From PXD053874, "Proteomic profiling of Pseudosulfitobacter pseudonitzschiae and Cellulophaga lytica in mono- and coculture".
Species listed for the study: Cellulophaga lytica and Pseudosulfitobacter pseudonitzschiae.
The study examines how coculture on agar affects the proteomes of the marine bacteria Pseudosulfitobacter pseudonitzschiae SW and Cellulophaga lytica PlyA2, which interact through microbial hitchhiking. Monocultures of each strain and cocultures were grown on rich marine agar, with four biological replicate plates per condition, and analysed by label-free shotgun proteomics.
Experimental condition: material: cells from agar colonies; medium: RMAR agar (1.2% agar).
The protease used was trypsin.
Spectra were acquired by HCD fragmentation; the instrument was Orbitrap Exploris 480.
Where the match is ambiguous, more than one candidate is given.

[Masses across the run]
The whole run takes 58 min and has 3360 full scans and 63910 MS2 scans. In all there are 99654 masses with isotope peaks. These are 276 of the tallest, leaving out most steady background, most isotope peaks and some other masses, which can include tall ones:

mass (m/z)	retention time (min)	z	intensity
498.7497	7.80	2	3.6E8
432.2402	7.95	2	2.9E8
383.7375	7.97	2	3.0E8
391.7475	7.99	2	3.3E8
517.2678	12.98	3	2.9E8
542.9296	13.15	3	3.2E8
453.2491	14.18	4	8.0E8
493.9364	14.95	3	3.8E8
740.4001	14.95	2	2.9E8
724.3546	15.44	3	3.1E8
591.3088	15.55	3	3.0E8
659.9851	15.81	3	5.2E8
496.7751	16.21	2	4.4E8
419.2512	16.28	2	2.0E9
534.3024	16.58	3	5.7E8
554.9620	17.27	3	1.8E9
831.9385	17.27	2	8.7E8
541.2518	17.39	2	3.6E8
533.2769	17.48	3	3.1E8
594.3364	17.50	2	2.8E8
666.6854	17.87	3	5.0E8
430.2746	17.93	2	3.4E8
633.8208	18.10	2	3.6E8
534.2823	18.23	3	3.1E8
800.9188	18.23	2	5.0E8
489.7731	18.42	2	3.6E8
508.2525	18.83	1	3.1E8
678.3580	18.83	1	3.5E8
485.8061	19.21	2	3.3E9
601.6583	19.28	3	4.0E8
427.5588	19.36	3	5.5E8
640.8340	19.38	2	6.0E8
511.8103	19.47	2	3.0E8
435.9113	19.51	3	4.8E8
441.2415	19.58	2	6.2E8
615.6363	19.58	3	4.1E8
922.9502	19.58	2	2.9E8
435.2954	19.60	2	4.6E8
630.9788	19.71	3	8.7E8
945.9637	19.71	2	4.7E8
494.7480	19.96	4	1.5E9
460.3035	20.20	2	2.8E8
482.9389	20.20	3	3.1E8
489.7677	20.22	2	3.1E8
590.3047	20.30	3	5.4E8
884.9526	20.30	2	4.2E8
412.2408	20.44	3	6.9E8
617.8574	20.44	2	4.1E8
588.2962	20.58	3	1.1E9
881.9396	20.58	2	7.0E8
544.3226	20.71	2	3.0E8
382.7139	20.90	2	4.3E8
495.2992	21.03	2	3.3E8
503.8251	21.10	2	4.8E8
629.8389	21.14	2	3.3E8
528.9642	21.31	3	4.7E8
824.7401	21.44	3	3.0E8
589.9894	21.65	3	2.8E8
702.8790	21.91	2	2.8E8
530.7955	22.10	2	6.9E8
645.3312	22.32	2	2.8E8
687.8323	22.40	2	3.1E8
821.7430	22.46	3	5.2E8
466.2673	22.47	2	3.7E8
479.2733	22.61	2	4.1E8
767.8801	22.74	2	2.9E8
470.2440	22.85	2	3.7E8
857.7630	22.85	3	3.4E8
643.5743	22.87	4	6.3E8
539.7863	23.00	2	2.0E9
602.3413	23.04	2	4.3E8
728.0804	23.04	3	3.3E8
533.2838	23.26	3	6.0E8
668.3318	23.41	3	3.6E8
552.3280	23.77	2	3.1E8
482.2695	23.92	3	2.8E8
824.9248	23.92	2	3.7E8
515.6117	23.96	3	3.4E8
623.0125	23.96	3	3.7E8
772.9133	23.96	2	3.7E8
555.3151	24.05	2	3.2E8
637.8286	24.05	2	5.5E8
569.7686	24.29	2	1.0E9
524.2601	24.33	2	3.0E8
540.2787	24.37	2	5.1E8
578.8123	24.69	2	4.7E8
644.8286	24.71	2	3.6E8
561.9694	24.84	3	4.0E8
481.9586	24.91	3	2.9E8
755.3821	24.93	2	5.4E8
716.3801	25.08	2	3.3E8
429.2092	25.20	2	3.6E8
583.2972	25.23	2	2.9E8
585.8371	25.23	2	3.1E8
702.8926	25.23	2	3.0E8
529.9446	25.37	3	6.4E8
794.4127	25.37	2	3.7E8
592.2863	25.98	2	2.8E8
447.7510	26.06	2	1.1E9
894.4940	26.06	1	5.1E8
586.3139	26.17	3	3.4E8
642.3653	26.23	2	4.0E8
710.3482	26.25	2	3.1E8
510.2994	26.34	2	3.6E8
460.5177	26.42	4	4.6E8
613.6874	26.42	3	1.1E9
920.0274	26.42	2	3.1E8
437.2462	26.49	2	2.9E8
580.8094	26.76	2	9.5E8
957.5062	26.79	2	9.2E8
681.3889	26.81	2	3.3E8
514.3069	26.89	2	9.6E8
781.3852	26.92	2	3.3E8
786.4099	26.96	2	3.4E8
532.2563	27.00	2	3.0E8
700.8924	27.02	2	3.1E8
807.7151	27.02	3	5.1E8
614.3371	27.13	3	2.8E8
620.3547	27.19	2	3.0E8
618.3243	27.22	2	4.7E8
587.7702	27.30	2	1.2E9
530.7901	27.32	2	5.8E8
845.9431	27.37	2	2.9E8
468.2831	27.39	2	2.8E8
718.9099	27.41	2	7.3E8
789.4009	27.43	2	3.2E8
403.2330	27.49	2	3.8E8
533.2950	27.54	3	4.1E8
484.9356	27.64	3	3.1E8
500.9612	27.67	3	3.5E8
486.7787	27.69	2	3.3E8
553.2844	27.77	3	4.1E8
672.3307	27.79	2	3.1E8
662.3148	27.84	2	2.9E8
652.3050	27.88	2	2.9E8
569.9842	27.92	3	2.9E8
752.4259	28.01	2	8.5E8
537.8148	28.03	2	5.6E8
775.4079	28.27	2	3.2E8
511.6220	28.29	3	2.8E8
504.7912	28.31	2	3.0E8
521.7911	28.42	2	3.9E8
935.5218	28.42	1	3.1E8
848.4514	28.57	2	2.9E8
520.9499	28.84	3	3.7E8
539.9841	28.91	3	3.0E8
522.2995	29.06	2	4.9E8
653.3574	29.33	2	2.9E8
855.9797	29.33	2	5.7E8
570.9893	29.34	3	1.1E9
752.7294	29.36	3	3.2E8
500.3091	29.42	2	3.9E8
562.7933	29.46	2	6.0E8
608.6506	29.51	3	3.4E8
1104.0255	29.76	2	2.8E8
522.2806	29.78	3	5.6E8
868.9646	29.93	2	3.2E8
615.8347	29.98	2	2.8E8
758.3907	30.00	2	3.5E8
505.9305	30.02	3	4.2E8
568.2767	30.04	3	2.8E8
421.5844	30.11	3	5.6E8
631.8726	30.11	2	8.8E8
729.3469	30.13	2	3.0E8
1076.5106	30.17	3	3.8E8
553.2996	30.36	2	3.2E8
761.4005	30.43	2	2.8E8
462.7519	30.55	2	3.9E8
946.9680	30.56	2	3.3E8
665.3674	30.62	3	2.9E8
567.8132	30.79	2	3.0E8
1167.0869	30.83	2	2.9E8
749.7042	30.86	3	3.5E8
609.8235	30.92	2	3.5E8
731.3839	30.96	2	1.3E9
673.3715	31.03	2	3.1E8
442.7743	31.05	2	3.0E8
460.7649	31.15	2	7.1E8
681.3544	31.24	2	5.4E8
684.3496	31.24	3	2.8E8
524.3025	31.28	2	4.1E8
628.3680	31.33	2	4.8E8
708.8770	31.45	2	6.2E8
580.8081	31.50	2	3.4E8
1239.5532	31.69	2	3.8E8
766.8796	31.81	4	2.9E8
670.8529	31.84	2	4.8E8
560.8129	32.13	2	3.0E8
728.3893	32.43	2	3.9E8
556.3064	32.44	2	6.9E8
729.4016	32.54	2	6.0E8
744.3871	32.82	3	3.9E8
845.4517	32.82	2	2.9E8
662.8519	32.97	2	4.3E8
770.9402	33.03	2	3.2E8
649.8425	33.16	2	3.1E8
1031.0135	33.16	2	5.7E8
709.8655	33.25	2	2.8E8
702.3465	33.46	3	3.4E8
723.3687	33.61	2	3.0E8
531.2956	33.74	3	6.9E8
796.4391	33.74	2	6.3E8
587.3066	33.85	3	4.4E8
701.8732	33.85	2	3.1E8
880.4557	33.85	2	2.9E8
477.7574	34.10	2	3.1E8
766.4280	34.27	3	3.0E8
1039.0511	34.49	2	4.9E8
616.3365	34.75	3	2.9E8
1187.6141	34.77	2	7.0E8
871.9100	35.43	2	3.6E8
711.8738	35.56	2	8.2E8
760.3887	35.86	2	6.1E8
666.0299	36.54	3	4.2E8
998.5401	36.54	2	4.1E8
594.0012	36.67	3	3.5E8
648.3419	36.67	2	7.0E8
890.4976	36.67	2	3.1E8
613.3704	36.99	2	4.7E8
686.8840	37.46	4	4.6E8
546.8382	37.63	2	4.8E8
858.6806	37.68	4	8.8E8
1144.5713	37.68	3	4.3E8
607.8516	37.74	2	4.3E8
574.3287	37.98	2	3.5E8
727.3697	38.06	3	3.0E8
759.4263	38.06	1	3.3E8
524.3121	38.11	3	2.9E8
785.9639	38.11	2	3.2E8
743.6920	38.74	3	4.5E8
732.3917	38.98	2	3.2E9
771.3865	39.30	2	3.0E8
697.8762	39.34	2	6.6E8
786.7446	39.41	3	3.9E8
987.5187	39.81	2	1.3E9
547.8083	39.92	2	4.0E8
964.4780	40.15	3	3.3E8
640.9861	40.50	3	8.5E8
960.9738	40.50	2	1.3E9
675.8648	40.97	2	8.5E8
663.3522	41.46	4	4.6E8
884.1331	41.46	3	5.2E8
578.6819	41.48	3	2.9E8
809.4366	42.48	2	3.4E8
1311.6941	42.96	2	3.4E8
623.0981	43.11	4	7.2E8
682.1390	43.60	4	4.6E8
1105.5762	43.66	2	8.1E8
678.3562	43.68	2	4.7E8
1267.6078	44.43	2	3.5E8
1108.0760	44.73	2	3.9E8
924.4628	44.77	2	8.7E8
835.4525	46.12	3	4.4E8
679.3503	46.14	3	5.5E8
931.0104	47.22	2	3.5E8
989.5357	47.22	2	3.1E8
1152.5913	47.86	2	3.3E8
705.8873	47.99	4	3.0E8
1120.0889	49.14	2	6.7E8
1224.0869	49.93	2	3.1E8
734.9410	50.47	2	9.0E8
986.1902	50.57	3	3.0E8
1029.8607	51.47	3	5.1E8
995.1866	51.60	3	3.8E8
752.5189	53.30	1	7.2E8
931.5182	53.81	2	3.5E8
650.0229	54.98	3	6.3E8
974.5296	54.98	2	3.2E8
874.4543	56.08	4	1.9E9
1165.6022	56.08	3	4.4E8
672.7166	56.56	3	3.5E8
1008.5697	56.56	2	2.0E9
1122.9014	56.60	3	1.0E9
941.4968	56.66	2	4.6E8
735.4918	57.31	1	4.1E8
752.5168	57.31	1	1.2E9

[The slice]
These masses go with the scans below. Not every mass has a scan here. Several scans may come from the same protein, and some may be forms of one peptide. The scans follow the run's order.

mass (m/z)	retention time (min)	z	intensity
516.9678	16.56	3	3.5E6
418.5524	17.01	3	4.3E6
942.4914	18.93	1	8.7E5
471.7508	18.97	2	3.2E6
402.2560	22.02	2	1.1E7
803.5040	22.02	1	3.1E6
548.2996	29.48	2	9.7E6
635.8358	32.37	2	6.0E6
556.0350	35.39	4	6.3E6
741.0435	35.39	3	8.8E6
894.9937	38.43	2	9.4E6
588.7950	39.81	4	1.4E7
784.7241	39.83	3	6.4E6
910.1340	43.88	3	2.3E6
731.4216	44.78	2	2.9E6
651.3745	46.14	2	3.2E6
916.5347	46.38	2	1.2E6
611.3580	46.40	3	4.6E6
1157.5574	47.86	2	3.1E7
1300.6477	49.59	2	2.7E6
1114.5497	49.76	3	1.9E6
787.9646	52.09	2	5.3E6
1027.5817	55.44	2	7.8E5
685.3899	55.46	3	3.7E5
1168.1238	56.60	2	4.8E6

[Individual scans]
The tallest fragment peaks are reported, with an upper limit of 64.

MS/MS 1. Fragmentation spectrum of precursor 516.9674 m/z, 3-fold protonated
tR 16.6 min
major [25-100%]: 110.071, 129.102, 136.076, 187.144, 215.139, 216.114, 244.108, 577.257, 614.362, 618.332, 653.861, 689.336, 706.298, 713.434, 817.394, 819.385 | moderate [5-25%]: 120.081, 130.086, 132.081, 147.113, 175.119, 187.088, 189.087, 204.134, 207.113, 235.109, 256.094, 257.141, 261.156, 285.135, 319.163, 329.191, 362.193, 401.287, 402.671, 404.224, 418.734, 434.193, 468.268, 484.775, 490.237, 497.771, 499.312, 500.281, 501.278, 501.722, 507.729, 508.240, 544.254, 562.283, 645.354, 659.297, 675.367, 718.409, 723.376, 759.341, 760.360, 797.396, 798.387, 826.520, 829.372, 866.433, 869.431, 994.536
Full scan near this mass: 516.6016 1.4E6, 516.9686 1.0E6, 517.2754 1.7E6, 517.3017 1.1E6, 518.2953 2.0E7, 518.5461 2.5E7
Ion assignments: [(175.119, "y1"), (329.191, "y3"), (501.278, "y5"), (614.362, "y6"), (713.434, "y7"), (826.520, "y8"), (718.409, "y13^2"), (723.376, "b6"), (362.193, "b6^2"), (418.734, "b7^2"), (468.268, "b8^2"), (207.113, "y4-NH3^2"), (645.354, "y12-H2O^2"), (110.071, "immonium H")]
Top candidate: LKENTHIVIATPGR - 99%

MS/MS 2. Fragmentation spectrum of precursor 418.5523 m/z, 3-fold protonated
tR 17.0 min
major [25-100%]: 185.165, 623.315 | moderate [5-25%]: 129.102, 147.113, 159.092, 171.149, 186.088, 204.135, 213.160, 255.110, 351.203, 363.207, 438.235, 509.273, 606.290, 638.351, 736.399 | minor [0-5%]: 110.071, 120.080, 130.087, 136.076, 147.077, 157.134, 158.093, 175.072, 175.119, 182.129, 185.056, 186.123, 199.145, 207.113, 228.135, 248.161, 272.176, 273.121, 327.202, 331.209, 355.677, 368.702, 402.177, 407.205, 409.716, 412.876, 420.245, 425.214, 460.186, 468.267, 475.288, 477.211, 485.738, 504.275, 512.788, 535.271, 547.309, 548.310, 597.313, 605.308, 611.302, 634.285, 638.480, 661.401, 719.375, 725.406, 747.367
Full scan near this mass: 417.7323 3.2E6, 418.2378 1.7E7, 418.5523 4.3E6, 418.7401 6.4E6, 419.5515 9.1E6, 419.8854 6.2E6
Ion assignments: [(175.119, "y1"), (331.209, "y3"), (468.267, "y4"), (597.313, "y5"), (725.406, "y6"), (363.207, "y6^2"), (512.788, "y8^2"), (158.093, "y1-NH3"), (504.275, "y8-NH3^2"), (412.876, "precursor-NH3^3"), (110.071, "immonium H"), (159.092, "immonium W")]
Top candidate: DNWIKEHGVR - 90%

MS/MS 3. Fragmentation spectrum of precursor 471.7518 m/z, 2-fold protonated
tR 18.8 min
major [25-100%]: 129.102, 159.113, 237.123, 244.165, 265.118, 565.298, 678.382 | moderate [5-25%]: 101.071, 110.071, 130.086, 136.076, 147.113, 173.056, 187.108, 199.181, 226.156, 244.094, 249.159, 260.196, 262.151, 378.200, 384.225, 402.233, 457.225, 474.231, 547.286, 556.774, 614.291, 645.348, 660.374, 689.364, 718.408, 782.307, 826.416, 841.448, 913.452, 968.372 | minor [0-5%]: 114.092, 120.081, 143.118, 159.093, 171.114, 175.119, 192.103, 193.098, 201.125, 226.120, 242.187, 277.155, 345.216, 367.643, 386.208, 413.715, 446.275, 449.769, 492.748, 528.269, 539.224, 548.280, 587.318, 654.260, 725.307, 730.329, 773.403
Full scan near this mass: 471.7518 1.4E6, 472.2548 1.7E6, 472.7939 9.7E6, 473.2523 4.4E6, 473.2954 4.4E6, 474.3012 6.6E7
Ion assignments: [(147.113, "y1"), (244.165, "y2"), (345.216, "y3"), (402.233, "y4"), (565.298, "y5"), (678.382, "y6"), (841.448, "y7"), (265.118, "b2"), (378.200, "b3"), (129.102, "y1-H2O"), (130.086, "y1-NH3"), (226.156, "y2-H2O"), (384.225, "y4-H2O"), (547.286, "y5-H2O"), (660.374, "y6-H2O"), (237.123, "a2"), (249.159, "internal-YL-CO"), (277.155, "internal-YL"), (136.076, "immonium Y")]
Top candidate: TYLYGTPK - 99%

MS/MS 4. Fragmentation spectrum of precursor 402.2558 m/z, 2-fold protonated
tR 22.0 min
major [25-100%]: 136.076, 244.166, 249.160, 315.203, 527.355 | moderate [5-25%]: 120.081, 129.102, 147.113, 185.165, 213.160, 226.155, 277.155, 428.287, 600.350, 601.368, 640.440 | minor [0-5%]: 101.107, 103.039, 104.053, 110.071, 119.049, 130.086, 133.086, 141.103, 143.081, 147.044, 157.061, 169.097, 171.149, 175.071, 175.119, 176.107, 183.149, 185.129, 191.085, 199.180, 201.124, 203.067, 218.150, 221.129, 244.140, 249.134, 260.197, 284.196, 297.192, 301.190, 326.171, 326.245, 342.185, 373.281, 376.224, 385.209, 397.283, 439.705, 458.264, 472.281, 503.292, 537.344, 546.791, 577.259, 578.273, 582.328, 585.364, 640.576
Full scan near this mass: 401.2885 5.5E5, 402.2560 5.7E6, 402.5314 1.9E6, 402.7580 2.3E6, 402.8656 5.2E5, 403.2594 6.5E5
Ion assignments: [(147.113, "y1"), (244.166, "y2"), (315.203, "y3"), (428.287, "y4"), (527.355, "y5"), (640.440, "y6"), (277.155, "b2"), (376.224, "b3"), (129.102, "y1-H2O"), (130.086, "y1-NH3"), (226.155, "y2-H2O"), (297.192, "y3-H2O"), (249.160, "a2"), (141.103, "internal-AP-CO"), (169.097, "internal-AP"), (185.129, "internal-IA"), (185.165, "internal-IV-CO"), (213.160, "internal-IV"), (284.196, "internal-VIA"), (326.245, "internal-IVI"), (397.283, "internal-IVIA"), (101.107, "immonium K"), (136.076, "immonium Y")]
Top candidate: YIVIAPK - 99%

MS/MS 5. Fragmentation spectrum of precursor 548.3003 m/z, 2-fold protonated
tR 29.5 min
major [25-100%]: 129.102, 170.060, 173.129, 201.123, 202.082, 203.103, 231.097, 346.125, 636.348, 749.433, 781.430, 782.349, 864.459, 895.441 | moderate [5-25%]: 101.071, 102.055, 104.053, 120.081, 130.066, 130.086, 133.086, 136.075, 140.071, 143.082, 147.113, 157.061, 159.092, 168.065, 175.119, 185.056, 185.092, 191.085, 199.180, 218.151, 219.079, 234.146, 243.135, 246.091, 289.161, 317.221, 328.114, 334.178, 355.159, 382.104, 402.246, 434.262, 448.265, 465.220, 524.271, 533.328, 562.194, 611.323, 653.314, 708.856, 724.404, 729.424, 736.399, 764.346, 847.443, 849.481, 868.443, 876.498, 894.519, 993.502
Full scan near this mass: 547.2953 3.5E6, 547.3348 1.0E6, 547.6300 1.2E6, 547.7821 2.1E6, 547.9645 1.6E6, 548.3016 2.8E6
Ion assignments: [(147.113, "y1"), (218.151, "y2"), (317.221, "y3"), (448.265, "y4"), (611.323, "y5"), (724.404, "y6"), (781.430, "y7"), (894.519, "y8"), (202.082, "b2"), (129.102, "y1-H2O"), (130.086, "y1-NH3"), (201.123, "y2-NH3"), (185.056, "b2-NH3"), (355.159, "b4-NH3"), (334.178, "internal-GLY"), (465.220, "internal-GLYM"), (104.053, "immonium M"), (136.075, "immonium Y")]
Top candidate: SNLGLYMVAK - 99%
Probable second peptide in the scan: TEDLSFLNR (2+, m/z 547.78): y1 175.119, b2 231.097, y2 289.161, b3 346.125, y3 402.246, y5 636.348, y6 749.433, y7 864.459, y8 993.502

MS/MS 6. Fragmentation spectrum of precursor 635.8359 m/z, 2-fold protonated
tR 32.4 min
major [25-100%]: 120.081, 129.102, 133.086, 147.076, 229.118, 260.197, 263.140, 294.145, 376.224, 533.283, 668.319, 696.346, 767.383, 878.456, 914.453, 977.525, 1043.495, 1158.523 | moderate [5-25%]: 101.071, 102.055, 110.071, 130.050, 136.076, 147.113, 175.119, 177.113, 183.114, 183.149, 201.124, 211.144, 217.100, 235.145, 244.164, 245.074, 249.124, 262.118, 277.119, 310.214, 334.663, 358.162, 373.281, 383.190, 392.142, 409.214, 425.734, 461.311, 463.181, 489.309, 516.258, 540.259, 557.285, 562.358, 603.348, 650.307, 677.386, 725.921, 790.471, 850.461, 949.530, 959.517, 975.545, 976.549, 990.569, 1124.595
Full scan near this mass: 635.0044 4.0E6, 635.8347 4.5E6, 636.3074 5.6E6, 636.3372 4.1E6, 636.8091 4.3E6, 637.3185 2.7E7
Ion assignments: none
Top candidate: none found
Some peaks fit a peptide that may have been co-isolated: LDEFAYPNFR (2+, m/z 636.31): y1 175.119, b2 229.118, b3 358.162, y4 533.283, y5 696.346, y6 767.383, y7 914.453, y8 1043.495, y9 1158.523

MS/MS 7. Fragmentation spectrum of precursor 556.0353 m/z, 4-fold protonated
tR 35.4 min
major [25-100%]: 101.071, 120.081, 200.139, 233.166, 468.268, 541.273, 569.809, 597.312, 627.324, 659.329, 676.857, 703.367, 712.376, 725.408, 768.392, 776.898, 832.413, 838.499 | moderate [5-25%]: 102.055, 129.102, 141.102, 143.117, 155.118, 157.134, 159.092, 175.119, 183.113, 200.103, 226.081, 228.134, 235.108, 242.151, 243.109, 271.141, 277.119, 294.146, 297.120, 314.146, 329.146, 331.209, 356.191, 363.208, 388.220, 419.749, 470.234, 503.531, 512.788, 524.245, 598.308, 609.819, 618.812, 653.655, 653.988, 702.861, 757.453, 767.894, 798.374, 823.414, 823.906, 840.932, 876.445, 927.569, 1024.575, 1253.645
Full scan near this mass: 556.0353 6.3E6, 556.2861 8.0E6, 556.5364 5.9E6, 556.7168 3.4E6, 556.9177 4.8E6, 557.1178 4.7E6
Compared with scan 2, this peptide measures about 967.48 Da heavier. Shared peaks include scan 2's y1, y3, y4, y5, y6, y6^2 and y8^2.
Ion assignments: [(175.119, "y1"), (331.209, "y3"), (468.268, "y4"), (597.312, "y5"), (725.408, "y6"), (363.208, "y6^2"), (838.499, "y7"), (419.749, "y7^2"), (1024.575, "y8"), (512.788, "y8^2"), (569.809, "y9^2"), (1253.645, "y10"), (627.324, "y10^2"), (676.857, "y11^2"), (712.376, "y12^2"), (776.898, "y13^2"), (840.932, "y14^2"), (876.445, "y15^2"), (228.134, "b2"), (356.191, "b3"), (470.234, "b4"), (541.273, "b5"), (798.374, "b7"), (618.812, "y10-NH3^2"), (703.367, "y12-H2O^2"), (767.894, "y13-H2O^2"), (768.392, "y13-NH3^2"), (832.413, "y14-NH3^2"), (524.245, "b5-NH3"), (200.139, "a2"), (200.103, "internal-AQ"), (242.151, "internal-IQ"), (243.109, "internal-QN"), (314.146, "internal-QNA"), (329.146, "internal-AQE"), (101.071, "immonium Q"), (102.055, "immonium E"), (159.092, "immonium W")]
Top candidate: NIQNAQEAVDNWIKEHGVR - 99%

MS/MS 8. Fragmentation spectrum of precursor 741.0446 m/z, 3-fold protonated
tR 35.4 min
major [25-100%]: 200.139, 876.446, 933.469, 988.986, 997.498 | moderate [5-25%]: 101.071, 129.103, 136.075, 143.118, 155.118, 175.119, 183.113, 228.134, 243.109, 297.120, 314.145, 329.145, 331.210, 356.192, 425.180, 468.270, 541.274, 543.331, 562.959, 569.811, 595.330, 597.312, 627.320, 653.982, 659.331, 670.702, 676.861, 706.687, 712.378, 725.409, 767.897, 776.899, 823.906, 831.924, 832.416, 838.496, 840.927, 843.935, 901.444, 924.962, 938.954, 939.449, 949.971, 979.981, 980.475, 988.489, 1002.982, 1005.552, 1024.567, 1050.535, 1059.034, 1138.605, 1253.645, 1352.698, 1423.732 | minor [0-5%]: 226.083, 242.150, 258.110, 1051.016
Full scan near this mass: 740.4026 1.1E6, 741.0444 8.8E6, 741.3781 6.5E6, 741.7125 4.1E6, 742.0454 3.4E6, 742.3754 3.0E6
The same neutral mass as scan 7, in a different charge state and at about the same time. Shared peaks include scan 7's y9^2, y10, y10^2, y11^2, y12^2, y13^2, y14^2 and y15^2.
Ion assignments: [(175.119, "y1"), (331.210, "y3"), (468.270, "y4"), (597.312, "y5"), (725.409, "y6"), (838.496, "y7"), (1024.567, "y8"), (1138.605, "y9"), (569.811, "y9^2"), (1253.645, "y10"), (627.320, "y10^2"), (1352.698, "y11"), (676.861, "y11^2"), (1423.732, "y12"), (712.378, "y12^2"), (776.899, "y13^2"), (840.927, "y14^2"), (876.446, "y15^2"), (933.469, "y16^2"), (997.498, "y17^2"), (228.134, "b2"), (356.192, "b3"), (541.274, "b5"), (767.897, "y13-H2O^2"), (831.924, "y14-H2O^2"), (832.416, "y14-NH3^2"), (924.962, "y16-NH3^2"), (988.489, "y17-H2O^2"), (988.986, "y17-NH3^2"), (200.139, "a2"), (242.150, "internal-IQ"), (243.109, "internal-QN"), (258.110, "internal-QE"), (314.145, "internal-QNA"), (329.145, "internal-AQE"), (101.071, "immonium Q")]
Top candidate: NIQNAQEAVDNWIKEHGVR - 99%

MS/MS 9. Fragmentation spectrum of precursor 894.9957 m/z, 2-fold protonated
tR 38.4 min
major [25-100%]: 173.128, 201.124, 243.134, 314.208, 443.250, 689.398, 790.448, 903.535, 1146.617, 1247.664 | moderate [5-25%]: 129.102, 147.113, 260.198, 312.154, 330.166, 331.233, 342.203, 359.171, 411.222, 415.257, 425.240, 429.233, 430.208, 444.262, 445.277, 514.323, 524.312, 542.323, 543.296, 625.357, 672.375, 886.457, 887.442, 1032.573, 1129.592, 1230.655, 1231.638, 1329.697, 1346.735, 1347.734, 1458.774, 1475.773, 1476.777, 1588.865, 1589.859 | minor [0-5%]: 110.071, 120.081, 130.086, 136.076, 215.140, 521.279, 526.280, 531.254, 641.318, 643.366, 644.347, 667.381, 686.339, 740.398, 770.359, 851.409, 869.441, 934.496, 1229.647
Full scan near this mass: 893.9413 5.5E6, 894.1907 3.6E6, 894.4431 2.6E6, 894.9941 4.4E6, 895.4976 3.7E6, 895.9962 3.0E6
Ion assignments: [(147.113, "y1"), (260.198, "y2"), (331.233, "y3"), (445.277, "y4"), (689.398, "y6"), (790.448, "y7"), (903.535, "y8"), (1032.573, "y9"), (1146.617, "y10"), (1247.664, "y11"), (1346.735, "y12"), (1475.773, "y13"), (1588.865, "y14"), (201.124, "b2"), (314.208, "b3"), (443.250, "b4"), (542.323, "b5"), (643.366, "b6"), (886.457, "b8"), (129.102, "y1-H2O"), (130.086, "y1-NH3"), (672.375, "y6-NH3"), (1129.592, "y10-NH3"), (1229.647, "y11-H2O"), (1329.697, "y12-NH3"), (425.240, "b4-H2O"), (524.312, "b5-H2O"), (625.357, "b6-H2O"), (173.128, "a2"), (415.257, "a4"), (514.323, "a5"), (215.140, "internal-LT"), (243.134, "internal-IE"), (312.154, "internal-EVT-H2O"), (330.166, "internal-EVT"), (342.203, "internal-VIE"), (359.171, "internal-PFN"), (430.208, "internal-PFNA"), (543.296, "internal-PFNAI"), (120.081, "immonium F"), (1347.734, "y12 isotope"), (1476.777, "y13 isotope"), (1589.859, "y14 isotope")]
Top candidate: TVIEVTNELTPFNAIK - 99%

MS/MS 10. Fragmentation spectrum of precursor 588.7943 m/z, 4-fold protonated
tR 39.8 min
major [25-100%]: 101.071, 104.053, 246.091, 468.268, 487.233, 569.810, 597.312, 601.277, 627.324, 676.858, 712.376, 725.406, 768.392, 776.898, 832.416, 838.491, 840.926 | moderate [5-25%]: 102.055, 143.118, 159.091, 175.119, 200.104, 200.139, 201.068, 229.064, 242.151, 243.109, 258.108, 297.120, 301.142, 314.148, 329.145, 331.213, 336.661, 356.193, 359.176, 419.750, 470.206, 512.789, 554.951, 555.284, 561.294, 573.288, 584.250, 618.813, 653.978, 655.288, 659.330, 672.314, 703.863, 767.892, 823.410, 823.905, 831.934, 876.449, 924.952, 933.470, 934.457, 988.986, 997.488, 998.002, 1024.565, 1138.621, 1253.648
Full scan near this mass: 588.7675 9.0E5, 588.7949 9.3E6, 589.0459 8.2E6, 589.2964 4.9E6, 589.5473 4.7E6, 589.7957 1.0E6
Relative to scan 7, this peptide measures about 131.04 Da heavier. Shared peaks include that scan's y9^2, y10, y10^2, y11^2, y12^2, y13^2, y14^2 and y15^2. Shifted by that mass: scan 7's b2 to 359.176 (b3 here), b3 to 487.233 (b4 here), b4 to 601.277 (b5 here), b5 to 672.314 (b6 here).
Ion assignments: [(175.119, "y1"), (331.213, "y3"), (468.268, "y4"), (597.312, "y5"), (725.406, "y6"), (838.491, "y7"), (419.750, "y7^2"), (1024.565, "y8"), (512.789, "y8^2"), (1138.621, "y9"), (569.810, "y9^2"), (1253.648, "y10"), (627.324, "y10^2"), (676.858, "y11^2"), (712.376, "y12^2"), (776.898, "y13^2"), (840.926, "y14^2"), (876.449, "y15^2"), (933.470, "y16^2"), (997.488, "y17^2"), (246.091, "b2"), (359.176, "b3"), (487.233, "b4"), (601.277, "b5"), (672.314, "b6"), (561.294, "y9-NH3^2"), (618.813, "y10-NH3^2"), (703.863, "y12-NH3^2"), (767.892, "y13-H2O^2"), (768.392, "y13-NH3^2"), (832.416, "y14-NH3^2"), (924.952, "y16-NH3^2"), (988.986, "y17-NH3^2"), (229.064, "b2-NH3"), (470.206, "b4-NH3"), (584.250, "b5-NH3"), (655.288, "b6-NH3"), (200.104, "internal-AQ"), (242.151, "internal-IQ"), (243.109, "internal-QN"), (258.108, "internal-QE"), (314.148, "internal-QNA"), (329.145, "internal-AQE"), (356.193, "internal-NIQ"), (101.071, "immonium Q"), (102.055, "immonium E"), (104.053, "immonium M"), (159.091, "immonium W")]
Top candidate: MNIQNAQEAVDNWIKEHGVR - 99%

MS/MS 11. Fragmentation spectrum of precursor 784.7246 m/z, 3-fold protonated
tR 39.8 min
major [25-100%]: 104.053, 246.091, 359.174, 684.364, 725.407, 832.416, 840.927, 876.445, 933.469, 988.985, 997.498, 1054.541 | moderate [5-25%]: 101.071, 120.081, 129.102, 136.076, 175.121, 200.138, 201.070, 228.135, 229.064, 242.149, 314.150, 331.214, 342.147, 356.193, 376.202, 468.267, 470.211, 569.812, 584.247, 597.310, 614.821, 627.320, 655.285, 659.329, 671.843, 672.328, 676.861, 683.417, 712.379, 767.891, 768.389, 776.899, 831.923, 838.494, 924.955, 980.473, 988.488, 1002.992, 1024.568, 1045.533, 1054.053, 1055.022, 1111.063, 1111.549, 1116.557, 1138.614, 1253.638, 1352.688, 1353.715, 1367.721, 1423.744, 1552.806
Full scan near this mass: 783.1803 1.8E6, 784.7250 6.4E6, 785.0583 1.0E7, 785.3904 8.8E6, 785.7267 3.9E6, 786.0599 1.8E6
The same neutral mass as scan 10, at another charge and at about the same time. Recurring here: that scan's y10^2, y11^2, y12^2, y13^2, y14^2, y15^2, y16^2 and y17^2.
Ion assignments: [(175.121, "y1"), (331.214, "y3"), (468.267, "y4"), (597.310, "y5"), (725.407, "y6"), (838.494, "y7"), (1024.568, "y8"), (1138.614, "y9"), (569.812, "y9^2"), (1253.638, "y10"), (627.320, "y10^2"), (1352.688, "y11"), (676.861, "y11^2"), (1423.744, "y12"), (712.379, "y12^2"), (1552.806, "y13"), (776.899, "y13^2"), (840.927, "y14^2"), (876.445, "y15^2"), (933.469, "y16^2"), (997.498, "y17^2"), (1054.053, "y18^2"), (1111.063, "y19^2"), (246.091, "b2"), (359.174, "b3"), (767.891, "y13-H2O^2"), (768.389, "y13-NH3^2"), (831.923, "y14-H2O^2"), (832.416, "y14-NH3^2"), (924.955, "y16-NH3^2"), (988.488, "y17-H2O^2"), (988.985, "y17-NH3^2"), (1045.533, "y18-NH3^2"), (229.064, "b2-NH3"), (342.147, "b3-NH3"), (470.211, "b4-NH3"), (584.247, "b5-NH3"), (655.285, "b6-NH3"), (200.138, "internal-NI-CO"), (228.135, "internal-NI"), (242.149, "internal-IQ"), (356.193, "internal-NIQ"), (101.071, "immonium Q"), (104.053, "immonium M")]
Top candidate: MNIQNAQEAVDNWIKEHGVR - 99%

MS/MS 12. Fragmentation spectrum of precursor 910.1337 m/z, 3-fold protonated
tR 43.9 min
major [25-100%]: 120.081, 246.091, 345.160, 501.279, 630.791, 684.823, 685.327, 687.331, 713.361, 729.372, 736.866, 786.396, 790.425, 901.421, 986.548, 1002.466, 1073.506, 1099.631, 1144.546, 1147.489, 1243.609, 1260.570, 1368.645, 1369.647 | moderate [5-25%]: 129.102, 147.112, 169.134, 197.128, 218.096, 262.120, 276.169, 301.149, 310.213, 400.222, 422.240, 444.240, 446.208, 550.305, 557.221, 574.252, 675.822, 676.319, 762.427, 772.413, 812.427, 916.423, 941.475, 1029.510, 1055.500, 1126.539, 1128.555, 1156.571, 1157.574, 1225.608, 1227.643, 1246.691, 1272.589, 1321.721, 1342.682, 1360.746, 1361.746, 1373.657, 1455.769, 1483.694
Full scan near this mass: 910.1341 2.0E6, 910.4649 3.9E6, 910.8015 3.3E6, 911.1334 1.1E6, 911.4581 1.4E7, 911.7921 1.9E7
Ion assignments: [(147.112, "y1"), (422.240, "y3"), (550.305, "y4"), (713.361, "y5"), (812.427, "y6"), (941.475, "y7"), (1055.500, "y8"), (1156.571, "y9"), (1368.645, "y11"), (684.823, "y11^2"), (790.425, "b7"), (444.240, "b8^2"), (986.548, "b9"), (1099.631, "b10"), (1246.691, "b11"), (1360.746, "b12"), (129.102, "y1-H2O"), (675.822, "y11-H2O^2"), (676.319, "y11-NH3^2"), (772.413, "b7-H2O"), (762.427, "a7"), (310.213, "internal-PVI"), (557.221, "internal-PDTNE"), (120.081, "immonium F"), (685.327, "y11^2 isotope"), (1157.574, "y9 isotope"), (1361.746, "b12 isotope"), (1369.647, "y11 isotope")]
Top candidate: KWAGFTVPVIFNPDTNEVYQFQK - 99%

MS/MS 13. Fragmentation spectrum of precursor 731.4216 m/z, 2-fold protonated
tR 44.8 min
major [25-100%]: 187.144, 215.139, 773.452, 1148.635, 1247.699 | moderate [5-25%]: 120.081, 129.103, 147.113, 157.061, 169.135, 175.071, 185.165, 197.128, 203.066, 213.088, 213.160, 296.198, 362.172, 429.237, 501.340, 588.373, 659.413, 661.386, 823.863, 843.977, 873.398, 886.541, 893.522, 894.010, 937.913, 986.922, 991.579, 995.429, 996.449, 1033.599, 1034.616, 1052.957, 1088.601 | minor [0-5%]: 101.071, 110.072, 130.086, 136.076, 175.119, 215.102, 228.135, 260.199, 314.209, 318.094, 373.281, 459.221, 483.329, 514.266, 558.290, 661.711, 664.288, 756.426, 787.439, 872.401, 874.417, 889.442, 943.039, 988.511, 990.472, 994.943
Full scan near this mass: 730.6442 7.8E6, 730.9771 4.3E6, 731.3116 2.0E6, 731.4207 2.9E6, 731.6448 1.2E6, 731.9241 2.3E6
Ion assignments: [(147.113, "y1"), (260.199, "y2"), (373.281, "y3"), (501.340, "y4"), (588.373, "y5"), (659.413, "y6"), (773.452, "y7"), (886.541, "y8"), (1033.599, "y9"), (1148.635, "y10"), (1247.699, "y11"), (215.139, "b2"), (314.209, "b3"), (429.237, "b4"), (129.103, "y1-H2O"), (130.086, "y1-NH3"), (483.329, "y4-H2O"), (756.426, "y7-NH3"), (197.128, "b2-H2O"), (296.198, "b3-H2O"), (558.290, "b5-H2O"), (187.144, "a2"), (185.165, "internal-IV-CO"), (213.160, "internal-IV"), (215.102, "internal-VD"), (228.135, "internal-LN"), (362.172, "internal-VDF"), (101.071, "immonium Q"), (120.081, "immonium F")]
Top candidate: TIVDFLNASQLIK - 99%

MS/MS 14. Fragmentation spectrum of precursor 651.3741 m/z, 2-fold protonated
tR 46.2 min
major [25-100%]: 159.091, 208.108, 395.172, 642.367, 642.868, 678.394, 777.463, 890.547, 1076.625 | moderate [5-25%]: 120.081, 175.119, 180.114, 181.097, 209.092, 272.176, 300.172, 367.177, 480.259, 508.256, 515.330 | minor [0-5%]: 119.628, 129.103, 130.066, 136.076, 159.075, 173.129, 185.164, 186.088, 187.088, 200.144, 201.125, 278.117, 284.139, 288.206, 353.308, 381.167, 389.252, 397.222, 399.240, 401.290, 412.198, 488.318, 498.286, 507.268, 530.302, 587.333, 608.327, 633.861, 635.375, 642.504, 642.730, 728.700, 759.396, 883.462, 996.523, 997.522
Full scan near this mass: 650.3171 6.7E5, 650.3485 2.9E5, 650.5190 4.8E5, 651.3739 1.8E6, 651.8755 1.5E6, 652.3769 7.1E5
Ion assignments: [(175.119, "y1"), (288.206, "y2"), (401.290, "y3"), (515.330, "y4"), (678.394, "y5"), (777.463, "y6"), (890.547, "y7"), (1076.625, "y8"), (412.198, "b3"), (530.302, "y8-NH3^2"), (208.108, "b2-H2O"), (209.092, "b2-NH3"), (395.172, "b3-NH3"), (507.268, "b4-H2O"), (508.256, "b4-NH3"), (996.523, "b8-H2O"), (997.522, "b8-NH3"), (642.367, "precursor-H2O^2"), (272.176, "internal-WL-CO"), (284.139, "internal-PW"), (300.172, "internal-WL"), (397.222, "internal-PWL"), (399.240, "internal-WLV"), (136.076, "immonium Y"), (159.091, "immonium W"), (642.868, "precursor-H2O^2 isotope")]
Top candidate: QPWLVYNLLR - 99%

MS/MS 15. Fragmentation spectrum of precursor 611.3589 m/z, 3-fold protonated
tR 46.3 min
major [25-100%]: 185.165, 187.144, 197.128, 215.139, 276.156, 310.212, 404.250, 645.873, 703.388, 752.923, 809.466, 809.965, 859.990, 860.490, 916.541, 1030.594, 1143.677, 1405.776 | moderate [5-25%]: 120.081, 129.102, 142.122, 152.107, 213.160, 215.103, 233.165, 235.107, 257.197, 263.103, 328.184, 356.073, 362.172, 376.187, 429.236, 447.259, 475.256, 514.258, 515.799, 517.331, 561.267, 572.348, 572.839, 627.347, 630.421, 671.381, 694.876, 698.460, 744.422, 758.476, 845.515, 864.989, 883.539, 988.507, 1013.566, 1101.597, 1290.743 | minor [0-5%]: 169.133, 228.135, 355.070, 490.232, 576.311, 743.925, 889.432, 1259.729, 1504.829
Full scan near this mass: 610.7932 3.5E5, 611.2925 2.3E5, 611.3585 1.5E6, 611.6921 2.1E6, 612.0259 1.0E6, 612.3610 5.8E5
Against scan 13, this peptide measures about 370.23 Da heavier. Moved by the same mass: scan 13's y1 to 517.331 (y4 here), y2 to 630.421 (y5 here), y7 to 1143.677 (y10 here).
Ion assignments: [(276.156, "y2"), (404.250, "y3"), (517.331, "y4"), (630.421, "y5"), (758.476, "y6"), (845.515, "y7"), (916.541, "y8"), (1030.594, "y9"), (515.799, "y9^2"), (1143.677, "y10"), (572.348, "y10^2"), (1290.743, "y11"), (645.873, "y11^2"), (1405.776, "y12"), (703.388, "y12^2"), (1504.829, "y13"), (752.923, "y13^2"), (809.466, "y14^2"), (859.990, "y15^2"), (215.139, "b2"), (1013.566, "y9-NH3"), (694.876, "y12-NH3^2"), (743.925, "y13-H2O^2"), (197.128, "b2-H2O"), (310.212, "b3-H2O"), (671.381, "b6-H2O"), (187.144, "a2"), (185.165, "internal-IV-CO"), (213.160, "internal-IV"), (215.103, "internal-VD"), (228.135, "internal-LN"), (235.107, "internal-DF-CO"), (257.197, "internal-KK"), (263.103, "internal-DF"), (328.184, "internal-IVD"), (362.172, "internal-VDF"), (376.187, "internal-DFL"), (429.236, "internal-TIVD"), (475.256, "internal-IVDF"), (490.232, "internal-DFLN"), (120.081, "immonium F"), (744.422, "y13-H2O^2 isotope"), (809.965, "y14^2 isotope"), (860.490, "y15^2 isotope")]
Top candidate: ITIVDFLNASQLIKKE - 99%

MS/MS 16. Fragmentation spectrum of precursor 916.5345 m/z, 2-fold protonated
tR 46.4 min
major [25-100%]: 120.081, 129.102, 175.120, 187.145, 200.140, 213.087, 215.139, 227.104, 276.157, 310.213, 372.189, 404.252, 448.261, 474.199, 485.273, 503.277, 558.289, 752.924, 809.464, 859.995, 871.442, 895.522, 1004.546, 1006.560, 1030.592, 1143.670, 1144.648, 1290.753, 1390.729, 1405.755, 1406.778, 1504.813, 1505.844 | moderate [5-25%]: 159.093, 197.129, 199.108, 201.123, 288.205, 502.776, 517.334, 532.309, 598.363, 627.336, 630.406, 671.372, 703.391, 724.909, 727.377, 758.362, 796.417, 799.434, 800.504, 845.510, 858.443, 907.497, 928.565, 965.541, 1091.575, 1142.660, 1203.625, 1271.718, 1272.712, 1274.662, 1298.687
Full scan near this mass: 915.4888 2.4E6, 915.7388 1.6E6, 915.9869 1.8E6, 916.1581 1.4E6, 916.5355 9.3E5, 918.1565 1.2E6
The same neutral mass as scan 15, at another charge and at about the same time. Shared peaks include scan 15's y10, y11, y12, y12^2, y13, y13^2, y14^2 and y15^2.
Ion assignments: [(276.157, "y2"), (404.252, "y3"), (517.334, "y4"), (630.406, "y5"), (845.510, "y7"), (1030.592, "y9"), (1143.670, "y10"), (1290.753, "y11"), (1405.755, "y12"), (703.391, "y12^2"), (1504.813, "y13"), (752.924, "y13^2"), (809.464, "y14^2"), (859.995, "y15^2"), (215.139, "b2"), (1272.712, "y11-H2O"), (197.129, "b2-H2O"), (310.213, "b3-H2O"), (671.372, "b6-H2O"), (1298.687, "b12-NH3"), (187.145, "a2"), (120.081, "immonium F")]
Top candidate: ITIVDFLNASQLIKKE - 99%

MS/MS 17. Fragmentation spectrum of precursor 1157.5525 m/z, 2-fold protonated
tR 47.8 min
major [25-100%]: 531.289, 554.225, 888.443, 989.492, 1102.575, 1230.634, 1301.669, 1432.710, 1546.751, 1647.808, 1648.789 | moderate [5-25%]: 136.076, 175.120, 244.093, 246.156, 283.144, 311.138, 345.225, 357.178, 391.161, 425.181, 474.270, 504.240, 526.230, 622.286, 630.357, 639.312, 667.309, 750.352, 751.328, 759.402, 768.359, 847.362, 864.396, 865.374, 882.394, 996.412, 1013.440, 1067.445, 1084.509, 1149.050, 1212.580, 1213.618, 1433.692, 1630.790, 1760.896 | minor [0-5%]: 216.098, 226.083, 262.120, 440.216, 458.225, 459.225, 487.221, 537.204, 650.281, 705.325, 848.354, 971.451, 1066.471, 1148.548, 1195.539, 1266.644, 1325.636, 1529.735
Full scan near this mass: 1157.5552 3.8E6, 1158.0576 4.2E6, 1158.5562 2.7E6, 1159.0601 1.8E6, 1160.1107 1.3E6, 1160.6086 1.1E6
Ion assignments: [(175.120, "y1"), (246.156, "y2"), (345.225, "y3"), (474.270, "y4"), (531.289, "y5"), (630.357, "y6"), (759.402, "y7"), (888.443, "y8"), (989.492, "y9"), (1102.575, "y10"), (1230.634, "y11"), (1301.669, "y12"), (1432.710, "y13"), (1546.751, "y14"), (1647.808, "y15"), (1760.896, "y16"), (311.138, "b2"), (425.181, "b3"), (554.225, "b4"), (667.309, "b5"), (768.359, "b6"), (882.394, "b7"), (1013.440, "b8"), (1213.618, "y11-NH3"), (1529.735, "y14-NH3"), (1630.790, "y15-NH3"), (537.204, "b4-NH3"), (650.281, "b5-NH3"), (750.352, "b6-H2O"), (751.328, "b6-NH3"), (864.396, "b7-H2O"), (865.374, "b7-NH3"), (996.412, "b8-NH3"), (1066.471, "b9-H2O"), (1067.445, "b9-NH3"), (283.144, "a2"), (526.230, "a4"), (639.312, "a5"), (1148.548, "precursor-H2O^2"), (1149.050, "precursor-NH3^2"), (216.098, "internal-TN"), (226.083, "internal-NE-H2O"), (244.093, "internal-NE"), (262.120, "internal-FN"), (357.178, "internal-NEL"), (391.161, "internal-FNE"), (458.225, "internal-NELT"), (136.076, "immonium Y")]
Top candidate: YFNELTNMAQLTEEVGEVAR - 99%

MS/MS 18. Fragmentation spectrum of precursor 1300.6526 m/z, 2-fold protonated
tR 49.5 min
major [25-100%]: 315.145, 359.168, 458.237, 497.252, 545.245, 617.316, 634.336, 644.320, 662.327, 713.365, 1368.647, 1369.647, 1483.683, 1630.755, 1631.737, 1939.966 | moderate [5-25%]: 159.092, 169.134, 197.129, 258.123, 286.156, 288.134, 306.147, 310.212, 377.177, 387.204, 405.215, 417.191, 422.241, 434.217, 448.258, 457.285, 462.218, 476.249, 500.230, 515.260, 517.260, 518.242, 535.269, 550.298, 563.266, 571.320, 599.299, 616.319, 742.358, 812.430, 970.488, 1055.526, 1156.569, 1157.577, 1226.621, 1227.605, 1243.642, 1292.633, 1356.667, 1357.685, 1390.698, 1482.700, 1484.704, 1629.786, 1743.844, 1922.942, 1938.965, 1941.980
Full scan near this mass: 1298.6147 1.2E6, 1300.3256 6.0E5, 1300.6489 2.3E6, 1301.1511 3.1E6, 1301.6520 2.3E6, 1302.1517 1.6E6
Against scan 12, this peptide measures about 128.09 Da lighter. Shared peaks include scan 12's y3, y4, y5, y6, y9 and y11. Moved by the same mass: that scan's b7 to 662.327 (b6 here).
Ion assignments: [(422.241, "y3"), (550.298, "y4"), (713.365, "y5"), (812.430, "y6"), (1055.526, "y8"), (1156.569, "y9"), (1368.647, "y11"), (1482.700, "y12"), (1629.786, "y13"), (1938.965, "y16"), (258.123, "b2"), (315.145, "b3"), (462.218, "b4"), (563.266, "b5"), (662.327, "b6"), (405.215, "y3-NH3"), (545.245, "b5-H2O"), (644.320, "b6-H2O"), (434.217, "a4"), (535.269, "a5"), (634.336, "a6"), (288.134, "internal-GFT-H2O"), (306.147, "internal-GFT"), (310.212, "internal-PVI"), (457.285, "internal-PVIF"), (159.092, "immonium W"), (1157.577, "y9 isotope")]
Top candidate: WAGFTVPVIFNPDTNEVYQFQK - 99%

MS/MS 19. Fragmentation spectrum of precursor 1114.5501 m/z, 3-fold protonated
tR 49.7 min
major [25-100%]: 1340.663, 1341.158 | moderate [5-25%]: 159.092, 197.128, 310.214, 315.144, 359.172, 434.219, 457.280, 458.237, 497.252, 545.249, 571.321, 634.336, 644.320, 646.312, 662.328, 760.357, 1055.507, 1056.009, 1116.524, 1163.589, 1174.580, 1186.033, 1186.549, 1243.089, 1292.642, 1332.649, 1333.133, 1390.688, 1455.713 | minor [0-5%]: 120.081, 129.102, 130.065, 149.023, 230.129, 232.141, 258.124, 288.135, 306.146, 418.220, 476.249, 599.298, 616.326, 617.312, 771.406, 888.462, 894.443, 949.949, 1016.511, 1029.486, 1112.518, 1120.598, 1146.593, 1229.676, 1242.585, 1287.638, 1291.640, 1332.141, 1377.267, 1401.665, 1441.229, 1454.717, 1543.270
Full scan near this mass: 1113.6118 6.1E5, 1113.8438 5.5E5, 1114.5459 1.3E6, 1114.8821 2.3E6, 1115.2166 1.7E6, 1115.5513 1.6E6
Relative to scan 18, this peptide measures about 741.34 Da heavier. Recurring here: that scan's b2, b3 and b6. Moved by the same mass: that scan's y3 to 1163.589 (y9 here), y4 to 1291.640 (y10 here), y5 to 1454.717 (y11 here).
Ion assignments: [(232.141, "y2"), (418.220, "y3"), (646.312, "y5"), (760.357, "y6"), (888.462, "y7"), (1016.511, "y8"), (1163.589, "y9"), (1291.640, "y10"), (1454.717, "y11"), (1055.507, "y17^2"), (1112.518, "y18^2"), (1186.033, "y19^2"), (1242.585, "y20^2"), (1340.663, "y22^2"), (258.124, "b2"), (315.144, "b3"), (662.328, "b6"), (1332.141, "y22-NH3^2"), (545.249, "b5-H2O"), (644.320, "b6-H2O"), (230.129, "a2"), (634.336, "a6"), (288.135, "internal-GFT-H2O"), (306.146, "internal-GFT"), (310.214, "internal-PVI"), (359.172, "internal-FNP"), (457.280, "internal-PVIF"), (571.321, "internal-PVIFN"), (120.081, "immonium F"), (159.092, "immonium W"), (1056.009, "y17^2 isotope"), (1243.089, "y20^2 isotope"), (1292.642, "y10 isotope"), (1332.649, "y22-NH3^2 isotope"), (1455.713, "y11 isotope")]
Top candidate: WAGFTVPVIFNPDTNEVYQFQKNPMWGR - 99%

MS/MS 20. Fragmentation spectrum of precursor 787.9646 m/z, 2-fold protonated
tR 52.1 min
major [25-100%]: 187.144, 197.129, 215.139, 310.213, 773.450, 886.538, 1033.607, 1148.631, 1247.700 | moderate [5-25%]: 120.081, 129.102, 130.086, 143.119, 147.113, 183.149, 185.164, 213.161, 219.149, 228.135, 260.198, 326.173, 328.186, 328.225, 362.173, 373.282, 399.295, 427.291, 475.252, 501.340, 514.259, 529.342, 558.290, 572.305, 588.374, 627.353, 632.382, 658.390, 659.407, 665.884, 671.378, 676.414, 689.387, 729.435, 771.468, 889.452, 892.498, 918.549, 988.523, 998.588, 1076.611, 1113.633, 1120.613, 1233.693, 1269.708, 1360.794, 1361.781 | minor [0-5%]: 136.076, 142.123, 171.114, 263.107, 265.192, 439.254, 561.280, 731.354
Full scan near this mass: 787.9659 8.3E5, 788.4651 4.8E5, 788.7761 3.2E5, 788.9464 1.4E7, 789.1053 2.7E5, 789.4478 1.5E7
Against scan 13, this peptide measures about 113.09 Da heavier. The peaks in common include that scan's y4, y5, y6, y7, y8, y9, y10 and y11. Moved by the same mass: scan 13's b2 to 328.225 (b3 here), b3 to 427.291 (b4 here).
Ion assignments: [(147.113, "y1"), (260.198, "y2"), (373.282, "y3"), (501.340, "y4"), (588.374, "y5"), (659.407, "y6"), (773.450, "y7"), (886.538, "y8"), (1033.607, "y9"), (1148.631, "y10"), (1247.700, "y11"), (1360.794, "y12"), (215.139, "b2"), (328.225, "b3"), (427.291, "b4"), (689.387, "b6"), (129.102, "y1-H2O"), (130.086, "y1-NH3"), (197.129, "b2-H2O"), (310.213, "b3-H2O"), (671.378, "b6-H2O"), (187.144, "a2"), (399.295, "a4"), (185.164, "internal-IV-CO"), (213.161, "internal-IV"), (228.135, "internal-LN"), (328.186, "internal-IVD"), (362.173, "internal-VDF"), (475.252, "internal-IVDF"), (120.081, "immonium F")]
Top candidate: ITIVDFLNASQLIK - 99%

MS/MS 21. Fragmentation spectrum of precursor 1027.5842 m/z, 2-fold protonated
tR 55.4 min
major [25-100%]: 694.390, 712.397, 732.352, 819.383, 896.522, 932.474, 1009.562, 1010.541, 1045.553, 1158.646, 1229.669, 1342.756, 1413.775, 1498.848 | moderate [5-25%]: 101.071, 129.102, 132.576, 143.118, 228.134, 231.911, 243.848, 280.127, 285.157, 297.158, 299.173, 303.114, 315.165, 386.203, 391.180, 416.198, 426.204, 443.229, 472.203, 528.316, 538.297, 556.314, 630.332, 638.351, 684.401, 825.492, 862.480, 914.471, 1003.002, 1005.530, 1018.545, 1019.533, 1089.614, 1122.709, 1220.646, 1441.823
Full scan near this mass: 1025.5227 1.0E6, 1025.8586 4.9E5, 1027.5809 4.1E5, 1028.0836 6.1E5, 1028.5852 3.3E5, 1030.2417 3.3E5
Ion assignments: [(391.180, "y3"), (732.352, "y6"), (819.383, "y7"), (932.474, "y8"), (1045.553, "y9"), (1158.646, "y10"), (1229.669, "y11"), (1342.756, "y12"), (1441.823, "y13"), (1498.848, "y14"), (299.173, "b3"), (386.203, "b4"), (443.229, "b5"), (556.314, "b6"), (712.397, "b8"), (825.492, "b9"), (896.522, "b10"), (1122.709, "b12"), (129.102, "y1-H2O"), (914.471, "y8-H2O"), (426.204, "b5-NH3"), (538.297, "b6-H2O"), (694.390, "b8-H2O"), (143.118, "a2"), (528.316, "a6"), (684.401, "a8"), (228.134, "internal-NI"), (297.158, "internal-ISN-H2O"), (315.165, "internal-ISN"), (472.203, "internal-NIDE"), (101.071, "immonium Q")]
Top candidate: GLQSGIGVIAILISNNIDEK - 99%

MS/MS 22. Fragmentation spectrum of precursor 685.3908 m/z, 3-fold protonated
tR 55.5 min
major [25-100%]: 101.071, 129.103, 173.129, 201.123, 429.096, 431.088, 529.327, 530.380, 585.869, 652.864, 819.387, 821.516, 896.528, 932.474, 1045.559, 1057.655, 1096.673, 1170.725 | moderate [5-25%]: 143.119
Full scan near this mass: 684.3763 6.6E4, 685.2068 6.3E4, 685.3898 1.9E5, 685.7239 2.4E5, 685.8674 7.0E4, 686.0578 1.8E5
Same neutral mass as scan 21, at another charge and at about the same time. Recurring here: scan 21's b10, y7, y8 and y9.
Ion assignments: [(819.387, "y7"), (932.474, "y8"), (1045.559, "y9"), (896.528, "b10"), (129.103, "y1-H2O"), (143.119, "a2"), (101.071, "immonium Q")]
Top candidate: GLQSGIGVIAILISNNIDEK - 60%

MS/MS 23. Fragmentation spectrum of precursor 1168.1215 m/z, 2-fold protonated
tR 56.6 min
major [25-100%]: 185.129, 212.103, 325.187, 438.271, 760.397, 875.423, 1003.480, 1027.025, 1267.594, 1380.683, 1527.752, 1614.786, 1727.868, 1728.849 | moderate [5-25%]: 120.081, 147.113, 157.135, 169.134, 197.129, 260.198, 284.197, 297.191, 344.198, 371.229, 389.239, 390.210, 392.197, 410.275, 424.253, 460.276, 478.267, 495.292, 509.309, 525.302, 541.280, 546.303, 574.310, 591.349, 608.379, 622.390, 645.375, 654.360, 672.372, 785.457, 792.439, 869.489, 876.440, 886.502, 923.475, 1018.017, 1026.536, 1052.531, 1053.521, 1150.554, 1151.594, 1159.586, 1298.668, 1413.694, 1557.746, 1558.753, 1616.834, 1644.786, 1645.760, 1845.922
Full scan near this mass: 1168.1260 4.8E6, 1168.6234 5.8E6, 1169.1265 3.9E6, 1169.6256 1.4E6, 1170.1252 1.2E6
Ion assignments: [(147.113, "y1"), (260.198, "y2"), (389.239, "y3"), (460.276, "y4"), (760.397, "y6"), (875.423, "y7"), (1003.480, "y8"), (1267.594, "y10"), (1380.683, "y11"), (1527.752, "y12"), (1614.786, "y13"), (1727.868, "y14"), (1026.536, "y17^2"), (185.129, "b2"), (284.197, "b3"), (495.292, "b5"), (608.379, "b6"), (371.229, "y3-H2O"), (1018.017, "y17-NH3^2"), (478.267, "b5-NH3"), (591.349, "b6-NH3"), (157.135, "a2"), (169.134, "internal-VP-CO"), (197.129, "internal-VP"), (212.103, "internal-PN"), (325.187, "internal-PNI"), (424.253, "internal-VPNI"), (438.271, "internal-PNIL"), (525.302, "internal-PNILS"), (672.372, "internal-PNILSF"), (120.081, "immonium F")]
Top candidate: IAVPNILSFLTYQDWNAEIK - 99%

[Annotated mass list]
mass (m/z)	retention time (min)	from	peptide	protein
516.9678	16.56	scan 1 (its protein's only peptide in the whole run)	LKENTHIVIATPGR	DEAD/DEAH box helicase domain protein (F0RBK0) (rests on one peptide)
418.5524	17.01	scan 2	DNWIKEHGVR	MazG nucleotide pyrophosphohydrolase (F0RDQ3)
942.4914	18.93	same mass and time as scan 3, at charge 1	TYLYGTPK	Putative auto-transporter adhesin head GIN domain-containing protein (F0RCJ0)
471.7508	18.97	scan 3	TYLYGTPK	Putative auto-transporter adhesin head GIN domain-containing protein (F0RCJ0)
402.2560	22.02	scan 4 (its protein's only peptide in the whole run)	YIVIAPK	Orphan protein (F0RC47) (rests on one peptide)
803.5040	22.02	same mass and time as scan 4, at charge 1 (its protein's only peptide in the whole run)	YIVIAPK	Orphan protein (F0RC47) (rests on one peptide)
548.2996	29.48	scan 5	SNLGLYMVAK	Putative auto-transporter adhesin head GIN domain-containing protein (F0RCJ0)
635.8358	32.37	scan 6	no label	-
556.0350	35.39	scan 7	NIQNAQEAVDNWIKEHGVR	MazG nucleotide pyrophosphohydrolase (F0RDQ3)
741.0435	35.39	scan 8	NIQNAQEAVDNWIKEHGVR	MazG nucleotide pyrophosphohydrolase (F0RDQ3)
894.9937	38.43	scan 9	TVIEVTNELTPFNAIK	Putative auto-transporter adhesin head GIN domain-containing protein (F0RCJ0)
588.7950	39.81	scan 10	MNIQNAQEAVDNWIKEHGVR	MazG nucleotide pyrophosphohydrolase (F0RDQ3)
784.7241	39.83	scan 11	MNIQNAQEAVDNWIKEHGVR	MazG nucleotide pyrophosphohydrolase (F0RDQ3)
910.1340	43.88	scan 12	KWAGFTVPVIFNPDTNEVYQFQK	Uncharacterized protein (F0RGA7)
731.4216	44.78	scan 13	TIVDFLNASQLIK	Putative auto-transporter adhesin head GIN domain-containing protein (F0RCJ0)
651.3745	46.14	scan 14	QPWLVYNLLR	Cytochrome bd ubiquinol oxidase subunit I (F0REJ1)
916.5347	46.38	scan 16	ITIVDFLNASQLIKKE	Putative auto-transporter adhesin head GIN domain-containing protein (F0RCJ0)
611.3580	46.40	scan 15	ITIVDFLNASQLIKKE	Putative auto-transporter adhesin head GIN domain-containing protein (F0RCJ0)
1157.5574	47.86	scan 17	YFNELTNMAQLTEEVGEVAR	MazG nucleotide pyrophosphohydrolase (F0RDQ3)
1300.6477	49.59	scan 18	WAGFTVPVIFNPDTNEVYQFQK	Uncharacterized protein (F0RGA7)
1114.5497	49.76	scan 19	WAGFTVPVIFNPDTNEVYQFQKNPMWGR	Uncharacterized protein (F0RGA7)
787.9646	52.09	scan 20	ITIVDFLNASQLIK	Putative auto-transporter adhesin head GIN domain-containing protein (F0RCJ0)
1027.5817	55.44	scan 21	GLQSGIGVIAILISNNIDEK	Uncharacterized protein (F0RGA7)
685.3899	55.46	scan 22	GLQSGIGVIAILISNNIDEK (uncertain)	Uncharacterized protein (F0RGA7), if the peptide is right
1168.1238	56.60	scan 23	IAVPNILSFLTYQDWNAEIK	Cytochrome bd ubiquinol oxidase subunit I (F0REJ1)

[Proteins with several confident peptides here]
- Scans 2, 7, 8, 10, 11 and 17: 4 peptides of MazG nucleotide pyrophosphohydrolase (Celly_1992, F0RDQ3). These scans cover residues 1-40 of its 108 residues.
- Scans 3, 5, 9, 13, 15, 16 and 20: 6 peptides of Putative auto-transporter adhesin head GIN domain-containing protein (Celly_1864, F0RCJ0). These scans cover residues 30-45, 173-182 and 251-274 of its 274 residues.
- Scans 12, 18, 19 and 21: 4 peptides of Uncharacterized protein (Celly_2278, F0RGA7). These scans cover residues 84-103 and 116-144 of its 158 residues. Scan 22 may belong here too.
- Scans 14 and 23: 2 peptides of Cytochrome bd ubiquinol oxidase subunit I (Celly_3189, F0REJ1). These scans cover residues 286-305 and 385-394 of its 443 residues.